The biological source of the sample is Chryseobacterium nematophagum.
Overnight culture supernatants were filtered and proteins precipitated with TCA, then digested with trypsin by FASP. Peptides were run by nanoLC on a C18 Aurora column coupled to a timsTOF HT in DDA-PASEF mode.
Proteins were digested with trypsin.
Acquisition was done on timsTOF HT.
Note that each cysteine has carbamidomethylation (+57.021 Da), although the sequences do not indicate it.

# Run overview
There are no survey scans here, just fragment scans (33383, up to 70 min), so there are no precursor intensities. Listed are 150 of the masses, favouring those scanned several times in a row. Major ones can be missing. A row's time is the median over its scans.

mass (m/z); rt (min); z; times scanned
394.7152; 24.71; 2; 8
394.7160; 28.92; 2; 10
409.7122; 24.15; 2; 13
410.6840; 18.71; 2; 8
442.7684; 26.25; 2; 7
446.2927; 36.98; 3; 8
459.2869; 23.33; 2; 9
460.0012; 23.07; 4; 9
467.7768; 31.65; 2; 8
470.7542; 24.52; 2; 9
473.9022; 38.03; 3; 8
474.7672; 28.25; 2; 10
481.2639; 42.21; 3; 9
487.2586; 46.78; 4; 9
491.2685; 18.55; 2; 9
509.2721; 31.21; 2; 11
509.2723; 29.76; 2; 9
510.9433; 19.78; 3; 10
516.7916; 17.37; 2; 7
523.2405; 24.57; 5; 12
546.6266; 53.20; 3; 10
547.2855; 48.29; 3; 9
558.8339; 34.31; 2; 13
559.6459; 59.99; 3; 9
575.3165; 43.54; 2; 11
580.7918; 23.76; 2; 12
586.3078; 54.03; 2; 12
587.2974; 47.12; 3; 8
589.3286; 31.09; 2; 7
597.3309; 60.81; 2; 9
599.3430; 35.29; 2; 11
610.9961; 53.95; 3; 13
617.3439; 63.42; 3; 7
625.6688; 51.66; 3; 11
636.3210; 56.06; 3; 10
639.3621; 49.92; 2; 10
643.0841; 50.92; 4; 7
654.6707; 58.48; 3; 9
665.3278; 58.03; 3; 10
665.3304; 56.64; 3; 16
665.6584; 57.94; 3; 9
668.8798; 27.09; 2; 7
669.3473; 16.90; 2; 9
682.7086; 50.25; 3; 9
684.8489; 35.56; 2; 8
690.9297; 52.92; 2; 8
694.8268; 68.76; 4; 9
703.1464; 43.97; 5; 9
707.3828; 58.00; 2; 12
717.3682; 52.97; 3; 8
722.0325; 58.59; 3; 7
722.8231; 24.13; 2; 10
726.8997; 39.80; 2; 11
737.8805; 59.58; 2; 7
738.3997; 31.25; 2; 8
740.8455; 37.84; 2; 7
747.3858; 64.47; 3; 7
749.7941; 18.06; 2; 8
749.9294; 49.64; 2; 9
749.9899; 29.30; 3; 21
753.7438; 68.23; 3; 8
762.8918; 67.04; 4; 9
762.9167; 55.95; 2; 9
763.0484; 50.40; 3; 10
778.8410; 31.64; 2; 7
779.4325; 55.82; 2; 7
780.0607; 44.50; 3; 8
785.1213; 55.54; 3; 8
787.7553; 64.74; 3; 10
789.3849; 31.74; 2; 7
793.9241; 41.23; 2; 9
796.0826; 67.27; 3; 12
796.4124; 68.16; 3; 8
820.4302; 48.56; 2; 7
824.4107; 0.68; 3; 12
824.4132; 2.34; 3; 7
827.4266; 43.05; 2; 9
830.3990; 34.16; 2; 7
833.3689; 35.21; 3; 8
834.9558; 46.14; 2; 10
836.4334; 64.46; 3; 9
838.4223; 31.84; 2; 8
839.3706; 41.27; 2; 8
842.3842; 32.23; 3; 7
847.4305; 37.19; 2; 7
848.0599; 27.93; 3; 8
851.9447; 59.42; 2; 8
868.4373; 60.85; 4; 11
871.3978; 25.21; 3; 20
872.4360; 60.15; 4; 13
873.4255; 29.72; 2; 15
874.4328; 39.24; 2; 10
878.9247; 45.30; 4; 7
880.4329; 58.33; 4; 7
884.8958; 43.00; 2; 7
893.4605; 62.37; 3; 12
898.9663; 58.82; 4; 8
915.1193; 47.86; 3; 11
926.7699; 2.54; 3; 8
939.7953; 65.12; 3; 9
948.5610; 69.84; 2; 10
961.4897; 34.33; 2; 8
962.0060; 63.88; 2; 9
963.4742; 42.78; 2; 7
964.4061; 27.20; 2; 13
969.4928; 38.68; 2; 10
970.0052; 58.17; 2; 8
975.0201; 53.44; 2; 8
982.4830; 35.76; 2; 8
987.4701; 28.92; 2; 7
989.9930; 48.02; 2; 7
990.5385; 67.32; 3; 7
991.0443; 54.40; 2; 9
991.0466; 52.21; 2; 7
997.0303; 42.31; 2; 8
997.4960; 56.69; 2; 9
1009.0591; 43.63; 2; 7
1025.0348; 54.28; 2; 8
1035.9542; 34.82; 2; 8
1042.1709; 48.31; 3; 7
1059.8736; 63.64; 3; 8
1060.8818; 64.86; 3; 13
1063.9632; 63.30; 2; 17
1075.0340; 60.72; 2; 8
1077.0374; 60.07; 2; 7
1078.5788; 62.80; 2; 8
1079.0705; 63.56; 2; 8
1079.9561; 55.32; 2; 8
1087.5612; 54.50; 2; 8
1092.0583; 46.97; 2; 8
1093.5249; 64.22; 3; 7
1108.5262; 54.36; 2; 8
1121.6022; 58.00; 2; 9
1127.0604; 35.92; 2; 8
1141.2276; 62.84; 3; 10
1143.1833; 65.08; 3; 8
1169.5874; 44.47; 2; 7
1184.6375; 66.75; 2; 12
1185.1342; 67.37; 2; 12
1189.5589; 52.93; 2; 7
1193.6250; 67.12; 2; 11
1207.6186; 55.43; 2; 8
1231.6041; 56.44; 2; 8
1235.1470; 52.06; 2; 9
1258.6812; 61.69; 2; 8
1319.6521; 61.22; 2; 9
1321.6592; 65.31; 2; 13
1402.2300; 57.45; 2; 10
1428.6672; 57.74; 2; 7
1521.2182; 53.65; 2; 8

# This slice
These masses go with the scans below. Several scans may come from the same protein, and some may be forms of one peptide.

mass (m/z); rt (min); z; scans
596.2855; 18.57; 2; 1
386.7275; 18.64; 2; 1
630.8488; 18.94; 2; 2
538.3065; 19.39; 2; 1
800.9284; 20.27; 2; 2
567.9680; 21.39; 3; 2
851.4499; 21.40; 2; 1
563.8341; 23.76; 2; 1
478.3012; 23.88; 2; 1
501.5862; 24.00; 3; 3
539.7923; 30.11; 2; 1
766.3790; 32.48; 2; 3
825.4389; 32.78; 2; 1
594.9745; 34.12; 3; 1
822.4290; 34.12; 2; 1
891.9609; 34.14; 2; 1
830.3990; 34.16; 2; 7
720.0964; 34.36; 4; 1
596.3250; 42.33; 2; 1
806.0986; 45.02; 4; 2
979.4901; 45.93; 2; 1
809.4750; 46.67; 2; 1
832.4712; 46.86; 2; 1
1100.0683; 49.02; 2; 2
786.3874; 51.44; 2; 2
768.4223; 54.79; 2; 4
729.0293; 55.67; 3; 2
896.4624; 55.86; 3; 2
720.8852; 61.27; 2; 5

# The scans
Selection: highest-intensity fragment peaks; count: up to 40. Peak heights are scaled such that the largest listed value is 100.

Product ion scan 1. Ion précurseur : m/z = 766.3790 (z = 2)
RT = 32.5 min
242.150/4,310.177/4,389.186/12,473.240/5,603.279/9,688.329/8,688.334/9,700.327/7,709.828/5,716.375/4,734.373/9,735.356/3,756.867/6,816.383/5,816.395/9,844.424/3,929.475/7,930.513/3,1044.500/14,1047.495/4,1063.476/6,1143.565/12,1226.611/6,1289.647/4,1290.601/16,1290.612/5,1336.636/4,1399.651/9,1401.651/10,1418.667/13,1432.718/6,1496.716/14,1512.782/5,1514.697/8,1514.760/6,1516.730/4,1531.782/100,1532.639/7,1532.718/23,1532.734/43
Call: IQM(+15.99)VDLQSQYYK (almost certain)
Source protein: DegT/DnrJ/EryC1/StrS family aminotransferase (D1632_09295, A0A3M7LB74)
Annotation:
ion	m/z
y2+ +YK	310.18
y3+ +Y	473.24
y5+ +SQ	688.33
y6+ +Q	816.38
y7+ +L	929.48
y8+ +D	1044.50
y9+ +V	1143.57
y10+ +M(+15.99)	1290.60
y11+ +Q	1418.67
y11++	709.83
b2+ +IQ	242.15
b3+ +M(+15.99)	389.19
b5+ +VD	603.28
b6+ +L	716.38
b7+ +Q	844.42
y10-CH4SO+	1226.61
y11-NH3+	1401.65
precursor-CH4SO++	734.37

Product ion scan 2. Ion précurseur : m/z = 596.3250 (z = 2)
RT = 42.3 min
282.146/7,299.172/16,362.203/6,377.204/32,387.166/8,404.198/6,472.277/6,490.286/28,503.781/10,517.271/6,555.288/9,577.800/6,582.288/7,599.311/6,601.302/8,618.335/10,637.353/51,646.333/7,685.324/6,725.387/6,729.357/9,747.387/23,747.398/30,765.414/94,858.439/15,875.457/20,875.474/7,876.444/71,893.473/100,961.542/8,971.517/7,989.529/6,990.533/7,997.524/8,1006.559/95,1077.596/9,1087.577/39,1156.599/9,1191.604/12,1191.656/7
Call: NALQQFLTEK (almost certain)
Source protein: DegT/DnrJ/EryC1/StrS family aminotransferase (D1632_09295, A0A3M7LB74)
Annotation:
ion	m/z
y3+ +TEK	377.20
y4+ +L	490.29
y5+ +F	637.35
y6+ +Q	765.41
y7+ +Q	893.47
y8+ +L	1006.56
y8++	503.78
y9+ +A	1077.60
b3+ +NAL	299.17
b5+ +QQ	555.29
y4-H2O+	472.28
y6-H2O+	747.40
y7-H2O+	875.46
y7-NH3+	876.44
y8-NH3+	989.53
b3-NH3+	282.15
b6-NH3+	685.32
y8-NH3+ 13C	990.53

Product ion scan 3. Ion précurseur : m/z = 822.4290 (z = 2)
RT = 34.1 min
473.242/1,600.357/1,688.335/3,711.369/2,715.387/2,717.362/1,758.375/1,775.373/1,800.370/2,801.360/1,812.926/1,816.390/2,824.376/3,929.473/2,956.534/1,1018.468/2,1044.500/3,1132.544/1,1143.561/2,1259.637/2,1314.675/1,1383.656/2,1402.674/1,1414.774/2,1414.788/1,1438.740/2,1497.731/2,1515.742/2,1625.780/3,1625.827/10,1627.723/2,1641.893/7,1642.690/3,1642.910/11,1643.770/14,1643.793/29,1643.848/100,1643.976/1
Against scan 1, this peptide measures about 112.10 Da heavier. Shared peaks include scan 1's y3+, y5+, y6+, y7+, y8+ and y9+. Shifted by that mass: that scan's b5+ to 715.39 (b6+ here), b7+ to 956.53 (b8+ here), y10+ to 1402.67 (y11+ here).
Call: KIQMVDLQSQYYK (highly likely)
Source protein: DegT/DnrJ/EryC1/StrS family aminotransferase (D1632_09295, A0A3M7LB74)
Annotation:
ion	m/z
y3+ +YYK	473.24
y5+ +SQ	688.34
y6+ +Q	816.39
y7+ +L	929.47
y8+ +D	1044.50
y9+ +V	1143.56
y11+ +QM	1402.67
y12+ +I	1515.74
y12++	758.38
b5+	600.36
b6+ +D	715.39
b8+ +LQ	956.53
b12+	1497.73
precursor+	1643.85

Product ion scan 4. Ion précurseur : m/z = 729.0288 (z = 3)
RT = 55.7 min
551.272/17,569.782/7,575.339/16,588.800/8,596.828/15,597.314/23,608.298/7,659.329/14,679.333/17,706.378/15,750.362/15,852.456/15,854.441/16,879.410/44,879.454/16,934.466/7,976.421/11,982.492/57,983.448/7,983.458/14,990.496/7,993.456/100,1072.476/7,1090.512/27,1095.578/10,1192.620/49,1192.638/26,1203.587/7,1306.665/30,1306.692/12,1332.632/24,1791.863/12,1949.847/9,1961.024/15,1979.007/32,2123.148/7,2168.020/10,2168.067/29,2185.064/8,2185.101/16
Call: AGHWVQAENPIEFMEVVTK (almost certain)
Source protein: Alpha/beta fold hydrolase (D1632_07800, A0A3M7L9U5)
Annotation:
ion	m/z
y5+	575.34
y6+ +M	706.38
y8+ +EF	982.49
y9+ +I	1095.58
y10+ +P	1192.62
y10++	596.83
y11+ +N	1306.67
b5+	551.27
b6+ +Q	679.33
b7+ +A	750.36
b8+ +E	879.41
b9+ +N	993.46
b10+ +P	1090.51
b11+ +I	1203.59
b12+ +E	1332.63
b9-NH3+	976.42
b10-H2O+	1072.48
precursor+	2185.06

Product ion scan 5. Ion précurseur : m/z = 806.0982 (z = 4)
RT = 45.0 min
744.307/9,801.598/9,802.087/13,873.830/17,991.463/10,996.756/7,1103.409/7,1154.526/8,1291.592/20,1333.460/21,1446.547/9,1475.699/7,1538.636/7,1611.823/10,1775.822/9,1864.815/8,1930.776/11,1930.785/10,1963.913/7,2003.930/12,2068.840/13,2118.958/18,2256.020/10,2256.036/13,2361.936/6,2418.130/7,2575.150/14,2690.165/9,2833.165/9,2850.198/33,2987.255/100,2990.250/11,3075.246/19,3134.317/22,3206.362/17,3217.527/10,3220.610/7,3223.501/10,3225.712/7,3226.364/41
Call: SFHCDSMTHDDLANDIAHYMNHYGIEK (almost certain)
Source protein: Alpha/beta fold hydrolase (D1632_07800, A0A3M7L9U5)
Annotation:
ion	m/z
y8+	991.46
y9+ +Y	1154.53
y10+ +H	1291.59
y15+	1775.82
y17+ +DL	2003.93
y18+ +D	2118.96
y19+ +H	2256.02
y22+ +SMT	2575.15
y23+ +D	2690.17
y24+ +C	2850.20
y25+ +H	2987.26
y26+ +F	3134.32
b9+	1103.41
b11+ +DD	1333.46
b12+ +L	1446.55
b15++ +AND	873.83
b17+ +IA	1930.78
b19+++ +HY	744.31
b20+ +M	2361.94
b26+	3075.25
precursor-H2O++++	801.60

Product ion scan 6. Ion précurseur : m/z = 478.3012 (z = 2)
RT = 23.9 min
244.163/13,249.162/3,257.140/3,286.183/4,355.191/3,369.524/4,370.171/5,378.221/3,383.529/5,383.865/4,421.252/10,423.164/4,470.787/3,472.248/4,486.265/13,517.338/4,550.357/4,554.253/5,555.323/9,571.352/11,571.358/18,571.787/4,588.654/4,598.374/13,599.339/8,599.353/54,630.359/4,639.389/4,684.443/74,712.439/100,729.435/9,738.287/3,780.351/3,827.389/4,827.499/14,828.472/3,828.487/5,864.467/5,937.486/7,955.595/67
Call: SLALQAKPK (more likely than not)
Source protein: SDR family oxidoreductase (D1631_09785, A0A3M7TFA7), if the peptide is right
Annotation:
ion	m/z
y2+ +PK	244.16
y5+ +QAK	571.36
y5++	286.18
y6+ +L	684.44
b7+	712.44
precursor+	955.60

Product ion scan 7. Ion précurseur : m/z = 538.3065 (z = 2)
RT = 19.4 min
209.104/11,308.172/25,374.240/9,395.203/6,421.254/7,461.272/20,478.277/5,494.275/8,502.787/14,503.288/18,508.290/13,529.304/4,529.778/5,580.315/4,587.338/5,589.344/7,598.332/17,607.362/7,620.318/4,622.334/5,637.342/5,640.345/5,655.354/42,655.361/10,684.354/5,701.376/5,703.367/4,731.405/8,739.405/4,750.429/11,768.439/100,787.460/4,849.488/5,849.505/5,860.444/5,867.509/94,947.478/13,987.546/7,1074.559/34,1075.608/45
Call: AHVLGHSLGGK (almost certain)
Source protein: Alpha/beta fold hydrolase (D1632_07800, A0A3M7L9U5)
Annotation:
ion	m/z
y4+	374.24
y5+ +S	461.27
y6+ +H	598.33
y7+ +G	655.35
y8+ +L	768.44
y9+ +V	867.51
y10++ +H	502.79
b2+ +AH	209.10
b3+ +V	308.17
b4+ +L	421.25
b5+ +G	478.28
y6-H2O+	580.32
y7-H2O+	637.34
y8-H2O+	750.43
y9-H2O+	849.49
y10-NH3+	987.55
y10-NH3++	494.28
b7-H2O+	684.35
precursor-H2O++	529.30
precursor+	1075.61
internal-LGHS	395.20

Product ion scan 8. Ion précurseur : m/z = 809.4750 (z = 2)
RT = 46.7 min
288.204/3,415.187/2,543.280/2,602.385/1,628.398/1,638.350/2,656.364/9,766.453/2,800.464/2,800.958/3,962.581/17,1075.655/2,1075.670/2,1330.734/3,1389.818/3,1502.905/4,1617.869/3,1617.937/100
Call: DLGEKLPVHLIDLR (almost certain)
Source protein: Alpha/beta fold hydrolase (D1632_07800, A0A3M7L9U5)
Annotation:
ion	m/z
y2+ +LR	288.20
y6+	766.45
y8+ +PV	962.58
y9+ +L	1075.66
y10++ +K	602.39
y12+ +GE	1389.82
y13+ +L	1502.91
b4+	415.19
b5+ +K	543.28
b6+ +L	656.36
b12+	1330.73
b6-H2O+	638.35
precursor-H2O++	800.46
precursor-NH3++	800.96
precursor+	1617.94

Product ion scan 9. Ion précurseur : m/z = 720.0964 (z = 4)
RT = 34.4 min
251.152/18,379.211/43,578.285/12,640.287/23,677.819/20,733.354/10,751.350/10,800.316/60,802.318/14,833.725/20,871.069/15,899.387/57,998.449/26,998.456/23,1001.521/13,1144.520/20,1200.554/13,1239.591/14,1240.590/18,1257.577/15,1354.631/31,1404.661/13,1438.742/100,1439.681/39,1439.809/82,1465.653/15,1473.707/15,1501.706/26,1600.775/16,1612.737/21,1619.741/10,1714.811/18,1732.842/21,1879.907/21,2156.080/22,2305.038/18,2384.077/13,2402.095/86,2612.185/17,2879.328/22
Call: IHQPPPVHQNFEGHNFVVCSFCAR (highly likely)
Source protein: Homogentisate 1,2-dioxygenase (D1632_15070, A0A3M7L9I7)
Annotation:
ion	m/z
y5+	640.29
y6+ +C	800.32
y7+ +V	899.39
y8+ +V	998.46
y19+	2305.04
y20+ +P	2402.10
y21+++ +P	833.73
b2+ +IH	251.15
b3+ +Q	379.21
b15+	1732.84
b15+++	578.29
b16+ +F	1879.91
y19-NH3++	1144.52
y20-H2O+	2384.08
b14-H2O+	1600.78
b15-H2O+	1714.81

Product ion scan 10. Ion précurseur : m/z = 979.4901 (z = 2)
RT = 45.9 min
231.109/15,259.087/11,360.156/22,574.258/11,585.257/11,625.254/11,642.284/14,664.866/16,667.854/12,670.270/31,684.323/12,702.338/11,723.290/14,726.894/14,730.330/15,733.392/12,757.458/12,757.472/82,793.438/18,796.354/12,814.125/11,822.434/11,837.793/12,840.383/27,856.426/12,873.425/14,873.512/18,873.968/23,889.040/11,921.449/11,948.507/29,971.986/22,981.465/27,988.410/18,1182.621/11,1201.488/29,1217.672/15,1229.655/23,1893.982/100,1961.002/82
Call: FTEEYAVM(+15.99)VDPFRPLK (highly likely)
Source protein: Homogentisate 1,2-dioxygenase (D1632_15070, A0A3M7L9I7)
Annotation:
ion	m/z
y6+	757.47
y10+	1217.67
b5+	670.27
b7+ +AV	840.38
b10+ +M(+15.99)VD	1201.49
b2-H2O+	231.11
b3-H2O+	360.16
b6-H2O+	723.29

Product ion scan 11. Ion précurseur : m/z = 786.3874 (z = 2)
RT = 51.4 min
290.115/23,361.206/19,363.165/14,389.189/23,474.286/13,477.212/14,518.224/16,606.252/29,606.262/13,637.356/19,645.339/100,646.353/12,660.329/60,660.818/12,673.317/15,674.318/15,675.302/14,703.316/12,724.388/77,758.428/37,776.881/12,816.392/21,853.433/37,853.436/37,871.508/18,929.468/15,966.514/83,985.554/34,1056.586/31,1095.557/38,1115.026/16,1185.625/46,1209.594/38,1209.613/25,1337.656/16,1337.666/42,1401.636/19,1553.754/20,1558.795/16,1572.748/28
Call: SFQNELESYLDVK (almost certain)
Source protein: DegT/DnrJ/EryC1/StrS family aminotransferase (D1632_09295, A0A3M7LB74)
Annotation:
ion	m/z
y3+ +DVK	361.21
y4+ +L	474.29
y5+ +Y	637.36
y6+ +S	724.39
y7+ +E	853.43
y8+ +L	966.51
y9+ +E	1095.56
y10+ +N	1209.59
y11+ +Q	1337.66
b3+ +SFQ	363.17
b4+ +N	477.21
b5+ +E	606.25
y11-H2O++	660.33
y11-NH3++	660.82

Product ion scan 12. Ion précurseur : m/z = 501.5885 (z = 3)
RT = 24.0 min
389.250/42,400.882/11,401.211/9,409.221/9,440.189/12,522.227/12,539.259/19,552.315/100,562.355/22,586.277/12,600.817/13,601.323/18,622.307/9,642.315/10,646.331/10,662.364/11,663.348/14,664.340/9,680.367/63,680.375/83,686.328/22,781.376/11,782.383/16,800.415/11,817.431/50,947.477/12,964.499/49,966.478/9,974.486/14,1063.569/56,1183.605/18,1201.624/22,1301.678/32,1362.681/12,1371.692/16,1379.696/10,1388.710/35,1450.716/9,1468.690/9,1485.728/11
Call: NSTHVFHQYTLR (almost certain)
Source protein: DegT/DnrJ/EryC1/StrS family aminotransferase (D1632_09295, A0A3M7LB74)
Annotation:
ion	m/z
y3+ +TLR	389.25
y4+ +Y	552.32
y5+ +Q	680.38
y6+ +H	817.43
y6++	409.22
y7+ +F	964.50
y8+ +V	1063.57
y9++ +H	600.82
y9+++	400.88
y10+ +T	1301.68
y11+ +S	1388.71
b4+	440.19
b5+ +V	539.26
b6+ +F	686.33
y5-H2O+	662.36
y5-NH3+	663.35
y6-NH3+	800.42
y7-NH3+	947.48
y9-NH3+	1183.61
y11-NH3+	1371.69
b5-NH3+	522.23
y9++ 13C	601.32

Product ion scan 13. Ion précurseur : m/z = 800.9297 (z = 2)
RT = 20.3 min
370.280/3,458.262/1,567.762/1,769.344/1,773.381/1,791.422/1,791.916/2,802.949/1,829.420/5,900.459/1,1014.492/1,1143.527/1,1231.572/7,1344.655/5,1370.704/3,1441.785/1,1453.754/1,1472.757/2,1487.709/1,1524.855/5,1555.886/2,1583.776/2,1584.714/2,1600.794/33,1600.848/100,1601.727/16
Call: KKLPHLDSYNETR (highly likely)
Source protein: DegT/DnrJ/EryC1/StrS family aminotransferase (D1632_09295, A0A3M7LB74)
Annotation:
ion	m/z
y6+	769.34
y9++ +HLD	567.76
y10+ +P	1231.57
y11+ +L	1344.66
y12+ +K	1472.76
b3+ +KKL	370.28
precursor-H2O++	791.92
precursor+	1600.85

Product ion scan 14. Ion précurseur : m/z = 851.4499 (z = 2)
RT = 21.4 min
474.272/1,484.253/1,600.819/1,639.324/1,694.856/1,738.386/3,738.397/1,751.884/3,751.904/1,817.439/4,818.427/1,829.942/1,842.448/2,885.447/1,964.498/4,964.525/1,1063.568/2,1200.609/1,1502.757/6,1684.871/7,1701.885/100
Relative to scan 12, the neutral mass is about 199.14 Da heavier. The peaks in common include scan 12's y6+, y7+, y8+ and y9++. Shifted by that mass: that scan's b4+ to 639.32 (b6+ here), b5+ to 738.39 (b7+ here).
Call: AKNSTHVFHQYTLR (highly likely)
Source protein: DegT/DnrJ/EryC1/StrS family aminotransferase (D1632_09295, A0A3M7LB74)
Annotation:
ion	m/z
y6+	817.44
y7+ +F	964.50
y8+ +V	1063.57
y9+ +H	1200.61
y9++	600.82
y11++ +ST	694.86
y12+ +N	1502.76
y12++	751.88
b6+	639.32
b7+ +V	738.39
b8+ +F	885.45
b5-H2O+	484.25
precursor-H2O++	842.45
precursor+	1701.89

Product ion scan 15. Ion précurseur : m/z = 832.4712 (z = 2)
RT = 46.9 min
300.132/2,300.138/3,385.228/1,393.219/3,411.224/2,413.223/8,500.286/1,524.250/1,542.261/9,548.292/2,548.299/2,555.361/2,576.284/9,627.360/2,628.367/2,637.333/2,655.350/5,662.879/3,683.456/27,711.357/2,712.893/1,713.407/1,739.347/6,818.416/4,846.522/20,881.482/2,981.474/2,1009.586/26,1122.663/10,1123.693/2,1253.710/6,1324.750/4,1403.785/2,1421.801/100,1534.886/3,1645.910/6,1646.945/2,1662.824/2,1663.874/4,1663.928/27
Call: EIPAMIYYPVALRK (almost certain)
Source protein: DegT/DnrJ/EryC1/StrS family aminotransferase (D1632_09295, A0A3M7LB74)
Annotation:
ion	m/z
y6+	683.46
y7+ +Y	846.52
y8+ +Y	1009.59
y9+ +I	1122.66
y10+ +M	1253.71
y10++	627.36
y11+ +A	1324.75
y11++	662.88
y12+ +P	1421.80
y13+ +I	1534.89
b4+	411.22
b5+ +M	542.26
b6+ +I	655.35
b7+ +Y	818.42
b8+ +Y	981.47
b4-H2O+	393.22
b5-H2O+	524.25
b6-H2O+	637.33
precursor+	1663.93
internal-PAM	300.14
internal-IPAM	413.22
internal-PAMIY	576.28
internal-PAMIYY	739.35

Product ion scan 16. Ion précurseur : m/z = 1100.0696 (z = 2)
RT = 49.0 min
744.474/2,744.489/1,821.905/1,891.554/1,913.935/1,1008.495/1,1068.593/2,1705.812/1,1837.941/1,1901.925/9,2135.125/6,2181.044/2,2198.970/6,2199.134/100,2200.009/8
Call: AIIPVHLFGQCANM(+15.99)EEILK (highly likely)
Source protein: DegT/DnrJ/EryC1/StrS family aminotransferase (D1632_09295, A0A3M7LB74)
Annotation:
ion	m/z
y14+	1705.81
y16+ +PV	1901.93
b7+	744.47
b8+ +F	891.55
b16++	913.94
y16-CH4SO+	1837.94
precursor+	2199.13

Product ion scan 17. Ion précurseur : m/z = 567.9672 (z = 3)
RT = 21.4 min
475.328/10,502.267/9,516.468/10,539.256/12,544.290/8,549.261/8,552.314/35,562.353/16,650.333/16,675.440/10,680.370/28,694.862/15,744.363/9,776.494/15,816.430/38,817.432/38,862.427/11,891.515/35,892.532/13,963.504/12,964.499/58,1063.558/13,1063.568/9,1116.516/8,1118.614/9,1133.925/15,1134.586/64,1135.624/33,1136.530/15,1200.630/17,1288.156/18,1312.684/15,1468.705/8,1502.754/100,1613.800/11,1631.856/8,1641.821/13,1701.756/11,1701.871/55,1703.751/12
The same neutral mass as scan 14, at another charge and at about the same time. Shared peaks include scan 14's y6+, y7+, y8+, y9+, y11++ and y12+.
Call: AKNSTHVFHQYTLR (almost certain)
Source protein: DegT/DnrJ/EryC1/StrS family aminotransferase (D1632_09295, A0A3M7LB74)
Annotation:
ion	m/z
y4+	552.31
y5+ +Q	680.37
y6+ +H	817.43
y7+ +F	964.50
y8+ +V	1063.57
y9+ +H	1200.63
y11++ +ST	694.86
y12+ +N	1502.75
y13+++ +K	544.29
b5+	502.27
y13-NH3+	1613.80

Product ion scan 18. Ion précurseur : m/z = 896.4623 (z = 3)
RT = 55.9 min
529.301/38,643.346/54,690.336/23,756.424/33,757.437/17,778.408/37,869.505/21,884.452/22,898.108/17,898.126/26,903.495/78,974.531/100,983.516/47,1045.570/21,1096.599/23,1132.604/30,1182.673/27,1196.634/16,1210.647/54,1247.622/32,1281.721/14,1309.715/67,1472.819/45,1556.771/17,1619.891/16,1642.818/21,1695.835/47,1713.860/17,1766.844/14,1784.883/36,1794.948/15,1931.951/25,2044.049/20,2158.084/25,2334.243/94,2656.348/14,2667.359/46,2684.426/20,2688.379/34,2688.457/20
Call: IKNEVDNAVLNVMDSAAFINGPEVK (almost certain)
Source protein: DegT/DnrJ/EryC1/StrS family aminotransferase (D1632_09295, A0A3M7LB74)
Annotation:
ion	m/z
y5+	529.30
y6+ +N	643.35
y7+ +I	756.42
y8+ +F	903.50
y9+ +A	974.53
y10+ +A	1045.57
y11+ +S	1132.60
y12+ +D	1247.62
b8+	884.45
b9+ +V	983.52
b10+ +L	1096.60
b11+ +N	1210.65
b12+ +V	1309.72
b14++ +MD	778.41
b15+ +S	1642.82
b16+ +A	1713.86
b17+ +A	1784.88
b18+ +F	1931.95
b16-H2O+	1695.84
a12+	1281.72

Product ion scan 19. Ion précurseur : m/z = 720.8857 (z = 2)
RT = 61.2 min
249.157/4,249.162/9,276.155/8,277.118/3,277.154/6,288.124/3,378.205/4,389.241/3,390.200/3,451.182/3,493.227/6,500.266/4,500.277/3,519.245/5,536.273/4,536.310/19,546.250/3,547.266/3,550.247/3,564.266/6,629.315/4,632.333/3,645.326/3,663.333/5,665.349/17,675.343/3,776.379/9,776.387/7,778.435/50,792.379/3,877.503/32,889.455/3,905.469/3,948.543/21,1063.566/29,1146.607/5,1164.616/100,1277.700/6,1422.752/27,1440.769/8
Call: YITDAVLEFIEK (almost certain)
Source protein: DegT/DnrJ/EryC1/StrS family aminotransferase (D1632_09295, A0A3M7LB74)
Annotation:
ion	m/z
y2+ +EK	276.16
y3+ +I	389.24
y4+ +F	536.31
y5+ +E	665.35
y6+ +L	778.44
y7+ +V	877.50
y8+ +A	948.54
y9+ +D	1063.57
y10+ +T	1164.62
y11+ +I	1277.70
b2+ +YI	277.15
b3+ +T	378.21
b4+ +D	493.23
b5+ +A	564.27
b6+ +V	663.33
b8+ +LE	905.47
y10-H2O+	1146.61
b5-H2O+	546.25
b6-H2O+	645.33
a2+	249.16
a5+	536.27
precursor+	1440.77
internal-EF	277.12
internal-LEF	390.20
internal-EFIE	519.25

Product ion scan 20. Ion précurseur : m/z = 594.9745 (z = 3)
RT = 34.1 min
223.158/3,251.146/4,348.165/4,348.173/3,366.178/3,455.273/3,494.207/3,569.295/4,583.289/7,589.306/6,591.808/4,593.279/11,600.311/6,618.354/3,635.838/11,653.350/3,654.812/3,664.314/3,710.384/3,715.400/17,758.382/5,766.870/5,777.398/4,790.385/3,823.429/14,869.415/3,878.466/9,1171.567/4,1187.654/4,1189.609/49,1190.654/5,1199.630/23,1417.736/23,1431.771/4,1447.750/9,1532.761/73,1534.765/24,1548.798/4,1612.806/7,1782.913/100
Call: AVM(+15.99)QFAIQYPEKVDK (almost certain)
Source protein: Alpha/beta fold hydrolase (D1632_07800, A0A3M7L9U5)
Annotation:
ion	m/z
y5+	618.35
y6+ +P	715.40
y7+ +Y	878.47
y10+ +AIQ	1190.65
y13+ +M(+15.99)QF	1612.81
b5+	593.28
b6+ +A	664.31
b7+ +I	777.40
y12-H2O+	1447.75
precursor-NH3+++	589.31
precursor+	1782.91

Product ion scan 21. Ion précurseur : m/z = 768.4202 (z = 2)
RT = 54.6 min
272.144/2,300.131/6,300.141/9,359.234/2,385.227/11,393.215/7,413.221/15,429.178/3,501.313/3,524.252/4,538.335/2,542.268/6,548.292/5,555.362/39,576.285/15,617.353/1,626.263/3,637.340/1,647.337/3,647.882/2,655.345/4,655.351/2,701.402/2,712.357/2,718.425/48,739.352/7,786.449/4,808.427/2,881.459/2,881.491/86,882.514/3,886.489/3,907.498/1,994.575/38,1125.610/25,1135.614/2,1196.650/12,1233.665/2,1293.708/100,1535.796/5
Relative to scan 15, the neutral mass is about 128.10 Da lighter. The peaks in common include scan 15's b5+ and b6+. Shifted by that mass: that scan's y6+ to 555.36 (y5+ here), y7+ to 718.43 (y6+ here), y8+ to 881.49 (y7+ here), y9+ to 994.58 (y8+ here), y10+ to 1125.61 (y9+ here).
Call: EIPAMIYYPVALR (almost certain)
Source protein: DegT/DnrJ/EryC1/StrS family aminotransferase (D1632_09295, A0A3M7LB74)
Annotation:
ion	m/z
y5+	555.36
y6+ +Y	718.43
y7+ +Y	881.49
y8+ +I	994.58
y9+ +M	1125.61
y10+ +A	1196.65
y11+ +P	1293.71
b5+	542.27
b6+ +I	655.35
y5-NH3+	538.34
y6-NH3+	701.40
b4-H2O+	393.22
b5-H2O+	524.25
b6-H2O+	637.34
internal-IPAM	413.22
internal-PAMIY	576.29
internal-PAMIYY	739.35

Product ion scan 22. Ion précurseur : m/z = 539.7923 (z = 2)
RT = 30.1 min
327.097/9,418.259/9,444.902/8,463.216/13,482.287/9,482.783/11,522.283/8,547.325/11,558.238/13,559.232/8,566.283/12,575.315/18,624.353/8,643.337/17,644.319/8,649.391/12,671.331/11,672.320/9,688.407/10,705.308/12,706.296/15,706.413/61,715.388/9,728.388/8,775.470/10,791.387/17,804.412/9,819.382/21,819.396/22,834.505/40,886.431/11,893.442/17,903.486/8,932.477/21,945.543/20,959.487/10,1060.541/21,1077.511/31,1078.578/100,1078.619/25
Call: DEKGEFLIK (almost certain)
Source protein: Homogentisate 1,2-dioxygenase (D1632_15070, A0A3M7L9I7)
Annotation:
ion	m/z
y5+	649.39
y6+ +G	706.41
y7+ +K	834.51
y8++ +E	482.29
b5+	559.23
b6+ +F	706.30
b7+ +L	819.38
b8+ +I	932.48
y6-H2O+	688.41
y8-H2O+	945.54
a7+	791.39
precursor+	1078.58

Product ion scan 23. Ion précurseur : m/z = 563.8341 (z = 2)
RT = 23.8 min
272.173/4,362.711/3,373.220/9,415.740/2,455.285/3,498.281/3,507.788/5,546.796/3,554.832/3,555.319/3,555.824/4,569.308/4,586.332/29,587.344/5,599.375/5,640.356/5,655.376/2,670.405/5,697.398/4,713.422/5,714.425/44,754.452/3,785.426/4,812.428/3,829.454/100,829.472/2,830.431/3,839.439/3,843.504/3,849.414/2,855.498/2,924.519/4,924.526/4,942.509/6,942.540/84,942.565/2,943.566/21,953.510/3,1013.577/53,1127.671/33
Call: IAIDKNVTPR (almost certain)
Source protein: Homogentisate 1,2-dioxygenase (D1632_15070, A0A3M7L9I7)
Annotation:
ion	m/z
y2+ +PR	272.17
y3+ +T	373.22
y5+ +NV	586.33
y6+ +K	714.43
y7+ +D	829.45
y8+ +I	942.54
y9+ +A	1013.58
b6+	655.38
b7+ +V	754.45
b8+ +T	855.50
y5-NH3+	569.31
y6-NH3+	697.40
y7-NH3+	812.43
y8-H2O+	924.53
precursor-H2O++	554.83
precursor-NH3++	555.32

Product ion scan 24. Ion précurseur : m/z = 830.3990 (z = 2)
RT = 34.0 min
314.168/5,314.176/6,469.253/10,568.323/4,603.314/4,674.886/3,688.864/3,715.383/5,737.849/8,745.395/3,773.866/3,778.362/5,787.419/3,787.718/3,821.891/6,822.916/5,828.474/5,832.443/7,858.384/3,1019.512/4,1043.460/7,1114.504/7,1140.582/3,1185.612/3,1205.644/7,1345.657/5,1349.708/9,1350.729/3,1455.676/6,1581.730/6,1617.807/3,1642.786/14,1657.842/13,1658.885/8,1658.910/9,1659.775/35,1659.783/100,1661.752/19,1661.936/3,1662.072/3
Call: NAECDELLFVHQGK (highly likely)
Source protein: Homogentisate 1,2-dioxygenase (D1632_15070, A0A3M7L9I7)
Annotation:
ion	m/z
y4+	469.25
y5+ +V	568.32
y6+ +F	715.38
y7+ +L	828.47
y10+ +DEL	1185.61
y11+ +C	1345.66
y12++ +E	737.85
precursor-NH3++	821.89
precursor+	1659.78

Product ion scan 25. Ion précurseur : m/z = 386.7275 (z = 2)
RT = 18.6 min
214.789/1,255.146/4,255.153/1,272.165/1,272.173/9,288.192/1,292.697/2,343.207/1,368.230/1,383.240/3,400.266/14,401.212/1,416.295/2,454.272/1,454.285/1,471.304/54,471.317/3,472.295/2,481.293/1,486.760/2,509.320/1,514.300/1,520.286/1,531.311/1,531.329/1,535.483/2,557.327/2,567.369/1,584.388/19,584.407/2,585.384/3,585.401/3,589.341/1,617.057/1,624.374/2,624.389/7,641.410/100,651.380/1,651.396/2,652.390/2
Call: MGLAKPR (almost certain)
Source protein: Homogentisate 1,2-dioxygenase (D1632_15070, A0A3M7L9I7)
Annotation:
ion	m/z
y2+ +PR	272.17
y3+ +K	400.27
y4+ +A	471.30
y5+ +L	584.39
y5++	292.70
y6+ +G	641.41
y2-NH3+	255.15
y3-NH3+	383.24
y4-NH3+	454.27

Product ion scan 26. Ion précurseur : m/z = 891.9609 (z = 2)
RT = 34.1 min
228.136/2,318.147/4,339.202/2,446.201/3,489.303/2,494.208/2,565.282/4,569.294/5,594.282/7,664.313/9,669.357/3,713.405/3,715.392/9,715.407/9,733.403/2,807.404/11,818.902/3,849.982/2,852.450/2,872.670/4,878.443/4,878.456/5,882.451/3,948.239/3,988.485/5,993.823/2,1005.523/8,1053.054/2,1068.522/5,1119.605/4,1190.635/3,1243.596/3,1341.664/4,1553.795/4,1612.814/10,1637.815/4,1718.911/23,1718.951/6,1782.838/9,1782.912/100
Same neutral mass as scan 20, in a different charge state and at about the same time. The peaks in common include scan 20's b6+, y6+, y7+, y10+ and y13+.
Call: AVM(+15.99)QFAIQYPEKVDK (almost certain)
Source protein: Alpha/beta fold hydrolase (D1632_07800, A0A3M7L9U5)
Annotation:
ion	m/z
y4+	489.30
y6+ +PE	715.39
y7+ +Y	878.46
y9+ +IQ	1119.61
y10+ +A	1190.64
y11++ +F	669.36
y12++ +Q	733.40
y13+ +M(+15.99)	1612.81
b3+ +AVM(+15.99)	318.15
b4+ +Q	446.20
b6+ +FA	664.31
b9+ +IQY	1068.52
b14++	818.90
precursor+	1782.91
internal-M(+15.99)QFA	494.21
internal-PEKVD	569.29

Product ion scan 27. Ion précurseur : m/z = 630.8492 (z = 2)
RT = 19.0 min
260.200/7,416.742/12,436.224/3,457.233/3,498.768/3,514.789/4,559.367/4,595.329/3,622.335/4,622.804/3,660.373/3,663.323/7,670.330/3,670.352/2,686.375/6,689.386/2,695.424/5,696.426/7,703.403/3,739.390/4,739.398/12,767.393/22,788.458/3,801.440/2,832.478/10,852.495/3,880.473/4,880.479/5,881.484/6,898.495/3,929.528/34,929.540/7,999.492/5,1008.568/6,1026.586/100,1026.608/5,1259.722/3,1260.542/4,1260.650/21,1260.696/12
Call: AYPPHHQGIIK (almost certain)
Source protein: Alpha/beta fold hydrolase (D1632_07800, A0A3M7L9U5)
Annotation:
ion	m/z
y2+ +IK	260.20
y6+	695.42
y7+ +H	832.48
y7++	416.74
y8+ +P	929.53
y9+ +P	1026.59
y10++ +Y	595.33
precursor-NH3++	622.34

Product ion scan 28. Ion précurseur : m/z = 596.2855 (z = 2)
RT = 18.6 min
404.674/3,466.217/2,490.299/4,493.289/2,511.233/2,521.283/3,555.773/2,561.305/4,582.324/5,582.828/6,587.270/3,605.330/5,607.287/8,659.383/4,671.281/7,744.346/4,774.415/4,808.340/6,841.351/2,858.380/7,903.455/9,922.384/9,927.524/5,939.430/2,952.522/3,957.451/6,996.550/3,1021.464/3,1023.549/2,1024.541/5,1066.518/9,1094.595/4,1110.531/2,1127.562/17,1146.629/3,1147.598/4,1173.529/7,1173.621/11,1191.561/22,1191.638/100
Call: GIVNHGM(+15.99)YER (highly likely)
Source protein: DegT/DnrJ/EryC1/StrS family aminotransferase (D1632_09295, A0A3M7LB74)
Annotation:
ion	m/z
y5+	671.28
y6+ +H	808.34
y6++	404.67
y7+ +N	922.38
y8++ +V	511.23
b5+	521.28
y5-CH4SO+	607.29
y6-CH4SO+	744.35
y7-CH4SO+	858.38
y8-CH4SO+	957.45
a5+	493.29
precursor+	1191.56

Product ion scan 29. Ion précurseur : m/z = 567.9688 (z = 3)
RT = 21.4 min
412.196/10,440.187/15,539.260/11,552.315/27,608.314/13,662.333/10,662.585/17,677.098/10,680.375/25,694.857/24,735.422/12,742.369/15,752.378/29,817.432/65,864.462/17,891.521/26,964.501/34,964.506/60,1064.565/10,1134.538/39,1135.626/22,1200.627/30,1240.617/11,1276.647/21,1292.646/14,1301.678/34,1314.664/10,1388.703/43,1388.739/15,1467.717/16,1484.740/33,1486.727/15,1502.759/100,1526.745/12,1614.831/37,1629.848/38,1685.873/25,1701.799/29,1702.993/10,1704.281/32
The same neutral mass as scan 14, in a different charge state and at about the same time. Shared peaks include scan 14's y6+, y7+, y9+, y11++ and y12+.
Call: AKNSTHVFHQYTLR (almost certain)
Source protein: DegT/DnrJ/EryC1/StrS family aminotransferase (D1632_09295, A0A3M7LB74)
Annotation:
ion	m/z
y4+	552.32
y5+ +Q	680.38
y6+ +H	817.43
y7+ +F	964.50
y9+ +HV	1200.63
y10+ +T	1301.68
y11+ +S	1388.70
y11++	694.86
y12+ +N	1502.76
y12-H2O+	1484.74
internal-NSTH	440.19

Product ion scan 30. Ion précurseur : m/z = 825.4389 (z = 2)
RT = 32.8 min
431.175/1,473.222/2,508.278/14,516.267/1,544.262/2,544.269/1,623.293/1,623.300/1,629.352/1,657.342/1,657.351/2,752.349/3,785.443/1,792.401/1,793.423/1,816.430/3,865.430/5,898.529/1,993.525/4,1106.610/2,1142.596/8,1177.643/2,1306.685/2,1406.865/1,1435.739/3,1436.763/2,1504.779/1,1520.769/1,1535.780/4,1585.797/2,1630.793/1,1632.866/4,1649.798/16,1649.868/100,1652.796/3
Call: ITEEALKIEDPTYK (almost certain)
Source protein: Homogentisate 1,2-dioxygenase (D1632_15070, A0A3M7L9I7)
Annotation:
ion	m/z
y4+	508.28
y5+ +D	623.30
y6+ +E	752.35
y7+ +I	865.43
y8+ +K	993.53
y9+ +L	1106.61
y10+ +A	1177.64
y11+ +E	1306.69
y12+ +E	1435.74
b4+	473.22
b5+ +A	544.26
b6+ +L	657.34
b7+ +K	785.44
b8+ +I	898.53
b10+ +ED	1142.60
a5+	516.27
a6+	629.35
precursor-H2O++	816.43
precursor+	1649.87
internal-TEEA	431.18

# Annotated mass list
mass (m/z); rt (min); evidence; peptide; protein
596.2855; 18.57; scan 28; GIVNHGM(+15.99)YER; DegT/DnrJ/EryC1/StrS family aminotransferase (A0A3M7LB74)
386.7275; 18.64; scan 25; MGLAKPR; Homogentisate 1,2-dioxygenase (A0A3M7L9I7)
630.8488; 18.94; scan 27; AYPPHHQGIIK; Alpha/beta fold hydrolase (A0A3M7L9U5)
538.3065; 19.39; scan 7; AHVLGHSLGGK; Alpha/beta fold hydrolase (A0A3M7L9U5)
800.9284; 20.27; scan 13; KKLPHLDSYNETR; DegT/DnrJ/EryC1/StrS family aminotransferase (A0A3M7LB74)
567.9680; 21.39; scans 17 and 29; AKNSTHVFHQYTLR; DegT/DnrJ/EryC1/StrS family aminotransferase (A0A3M7LB74)
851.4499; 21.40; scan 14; AKNSTHVFHQYTLR; DegT/DnrJ/EryC1/StrS family aminotransferase (A0A3M7LB74)
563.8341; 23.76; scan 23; IAIDKNVTPR; Homogentisate 1,2-dioxygenase (A0A3M7L9I7)
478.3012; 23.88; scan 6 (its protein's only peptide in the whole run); SLALQAKPK (uncertain); SDR family oxidoreductase (A0A3M7TFA7), if the peptide is right (rests on one peptide)
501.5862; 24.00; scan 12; NSTHVFHQYTLR; DegT/DnrJ/EryC1/StrS family aminotransferase (A0A3M7LB74)
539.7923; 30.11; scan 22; DEKGEFLIK; Homogentisate 1,2-dioxygenase (A0A3M7L9I7)
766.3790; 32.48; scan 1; IQM(+15.99)VDLQSQYYK; DegT/DnrJ/EryC1/StrS family aminotransferase (A0A3M7LB74)
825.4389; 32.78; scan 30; ITEEALKIEDPTYK; Homogentisate 1,2-dioxygenase (A0A3M7L9I7)
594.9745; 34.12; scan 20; AVM(+15.99)QFAIQYPEKVDK; Alpha/beta fold hydrolase (A0A3M7L9U5)
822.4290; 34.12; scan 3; KIQMVDLQSQYYK; DegT/DnrJ/EryC1/StrS family aminotransferase (A0A3M7LB74)
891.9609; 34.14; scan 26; AVM(+15.99)QFAIQYPEKVDK; Alpha/beta fold hydrolase (A0A3M7L9U5)
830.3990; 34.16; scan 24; NAECDELLFVHQGK; Homogentisate 1,2-dioxygenase (A0A3M7L9I7)
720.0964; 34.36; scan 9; IHQPPPVHQNFEGHNFVVCSFCAR; Homogentisate 1,2-dioxygenase (A0A3M7L9I7)
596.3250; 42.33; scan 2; NALQQFLTEK; DegT/DnrJ/EryC1/StrS family aminotransferase (A0A3M7LB74)
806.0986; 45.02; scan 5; SFHCDSMTHDDLANDIAHYMNHYGIEK; Alpha/beta fold hydrolase (A0A3M7L9U5)
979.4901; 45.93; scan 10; FTEEYAVM(+15.99)VDPFRPLK; Homogentisate 1,2-dioxygenase (A0A3M7L9I7)
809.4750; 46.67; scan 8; DLGEKLPVHLIDLR; Alpha/beta fold hydrolase (A0A3M7L9U5)
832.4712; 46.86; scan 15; EIPAMIYYPVALRK; DegT/DnrJ/EryC1/StrS family aminotransferase (A0A3M7LB74)
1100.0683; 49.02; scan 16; AIIPVHLFGQCANM(+15.99)EEILK; DegT/DnrJ/EryC1/StrS family aminotransferase (A0A3M7LB74)
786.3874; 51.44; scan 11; SFQNELESYLDVK; DegT/DnrJ/EryC1/StrS family aminotransferase (A0A3M7LB74)
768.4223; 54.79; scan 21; EIPAMIYYPVALR; DegT/DnrJ/EryC1/StrS family aminotransferase (A0A3M7LB74)
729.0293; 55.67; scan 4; AGHWVQAENPIEFMEVVTK; Alpha/beta fold hydrolase (A0A3M7L9U5)
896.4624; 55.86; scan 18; IKNEVDNAVLNVMDSAAFINGPEVK; DegT/DnrJ/EryC1/StrS family aminotransferase (A0A3M7LB74)
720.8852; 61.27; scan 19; YITDAVLEFIEK; DegT/DnrJ/EryC1/StrS family aminotransferase (A0A3M7LB74)

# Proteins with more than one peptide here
- Scans 1, 2, 3, 11, 12, 13, 14, 15, 16, 17, 18, 19, 21, 28 and 29: 13 peptides of DegT/DnrJ/EryC1/StrS family aminotransferase (D1632_09295, A0A3M7LB74). These scans cover residues 3-53, 128-146, 216-225, 247-259, 282-295, 302-325 and 364-375 of its 375 residues.
- Scans 4, 5, 7, 8, 20, 26 and 27: 6 peptides of Alpha/beta fold hydrolase (D1632_07800, A0A3M7L9U5). These scans cover residues 37-50, 55-107, 117-127 and 236-254 of its 260 residues.
- Scans 9, 10, 22, 23, 24, 25 and 30: 7 peptides of Homogentisate 1,2-dioxygenase (D1632_15070, A0A3M7L9I7). These scans cover residues 64-73, 101-107, 116-129, 209-217, 260-283 and 349-378 of its 383 residues.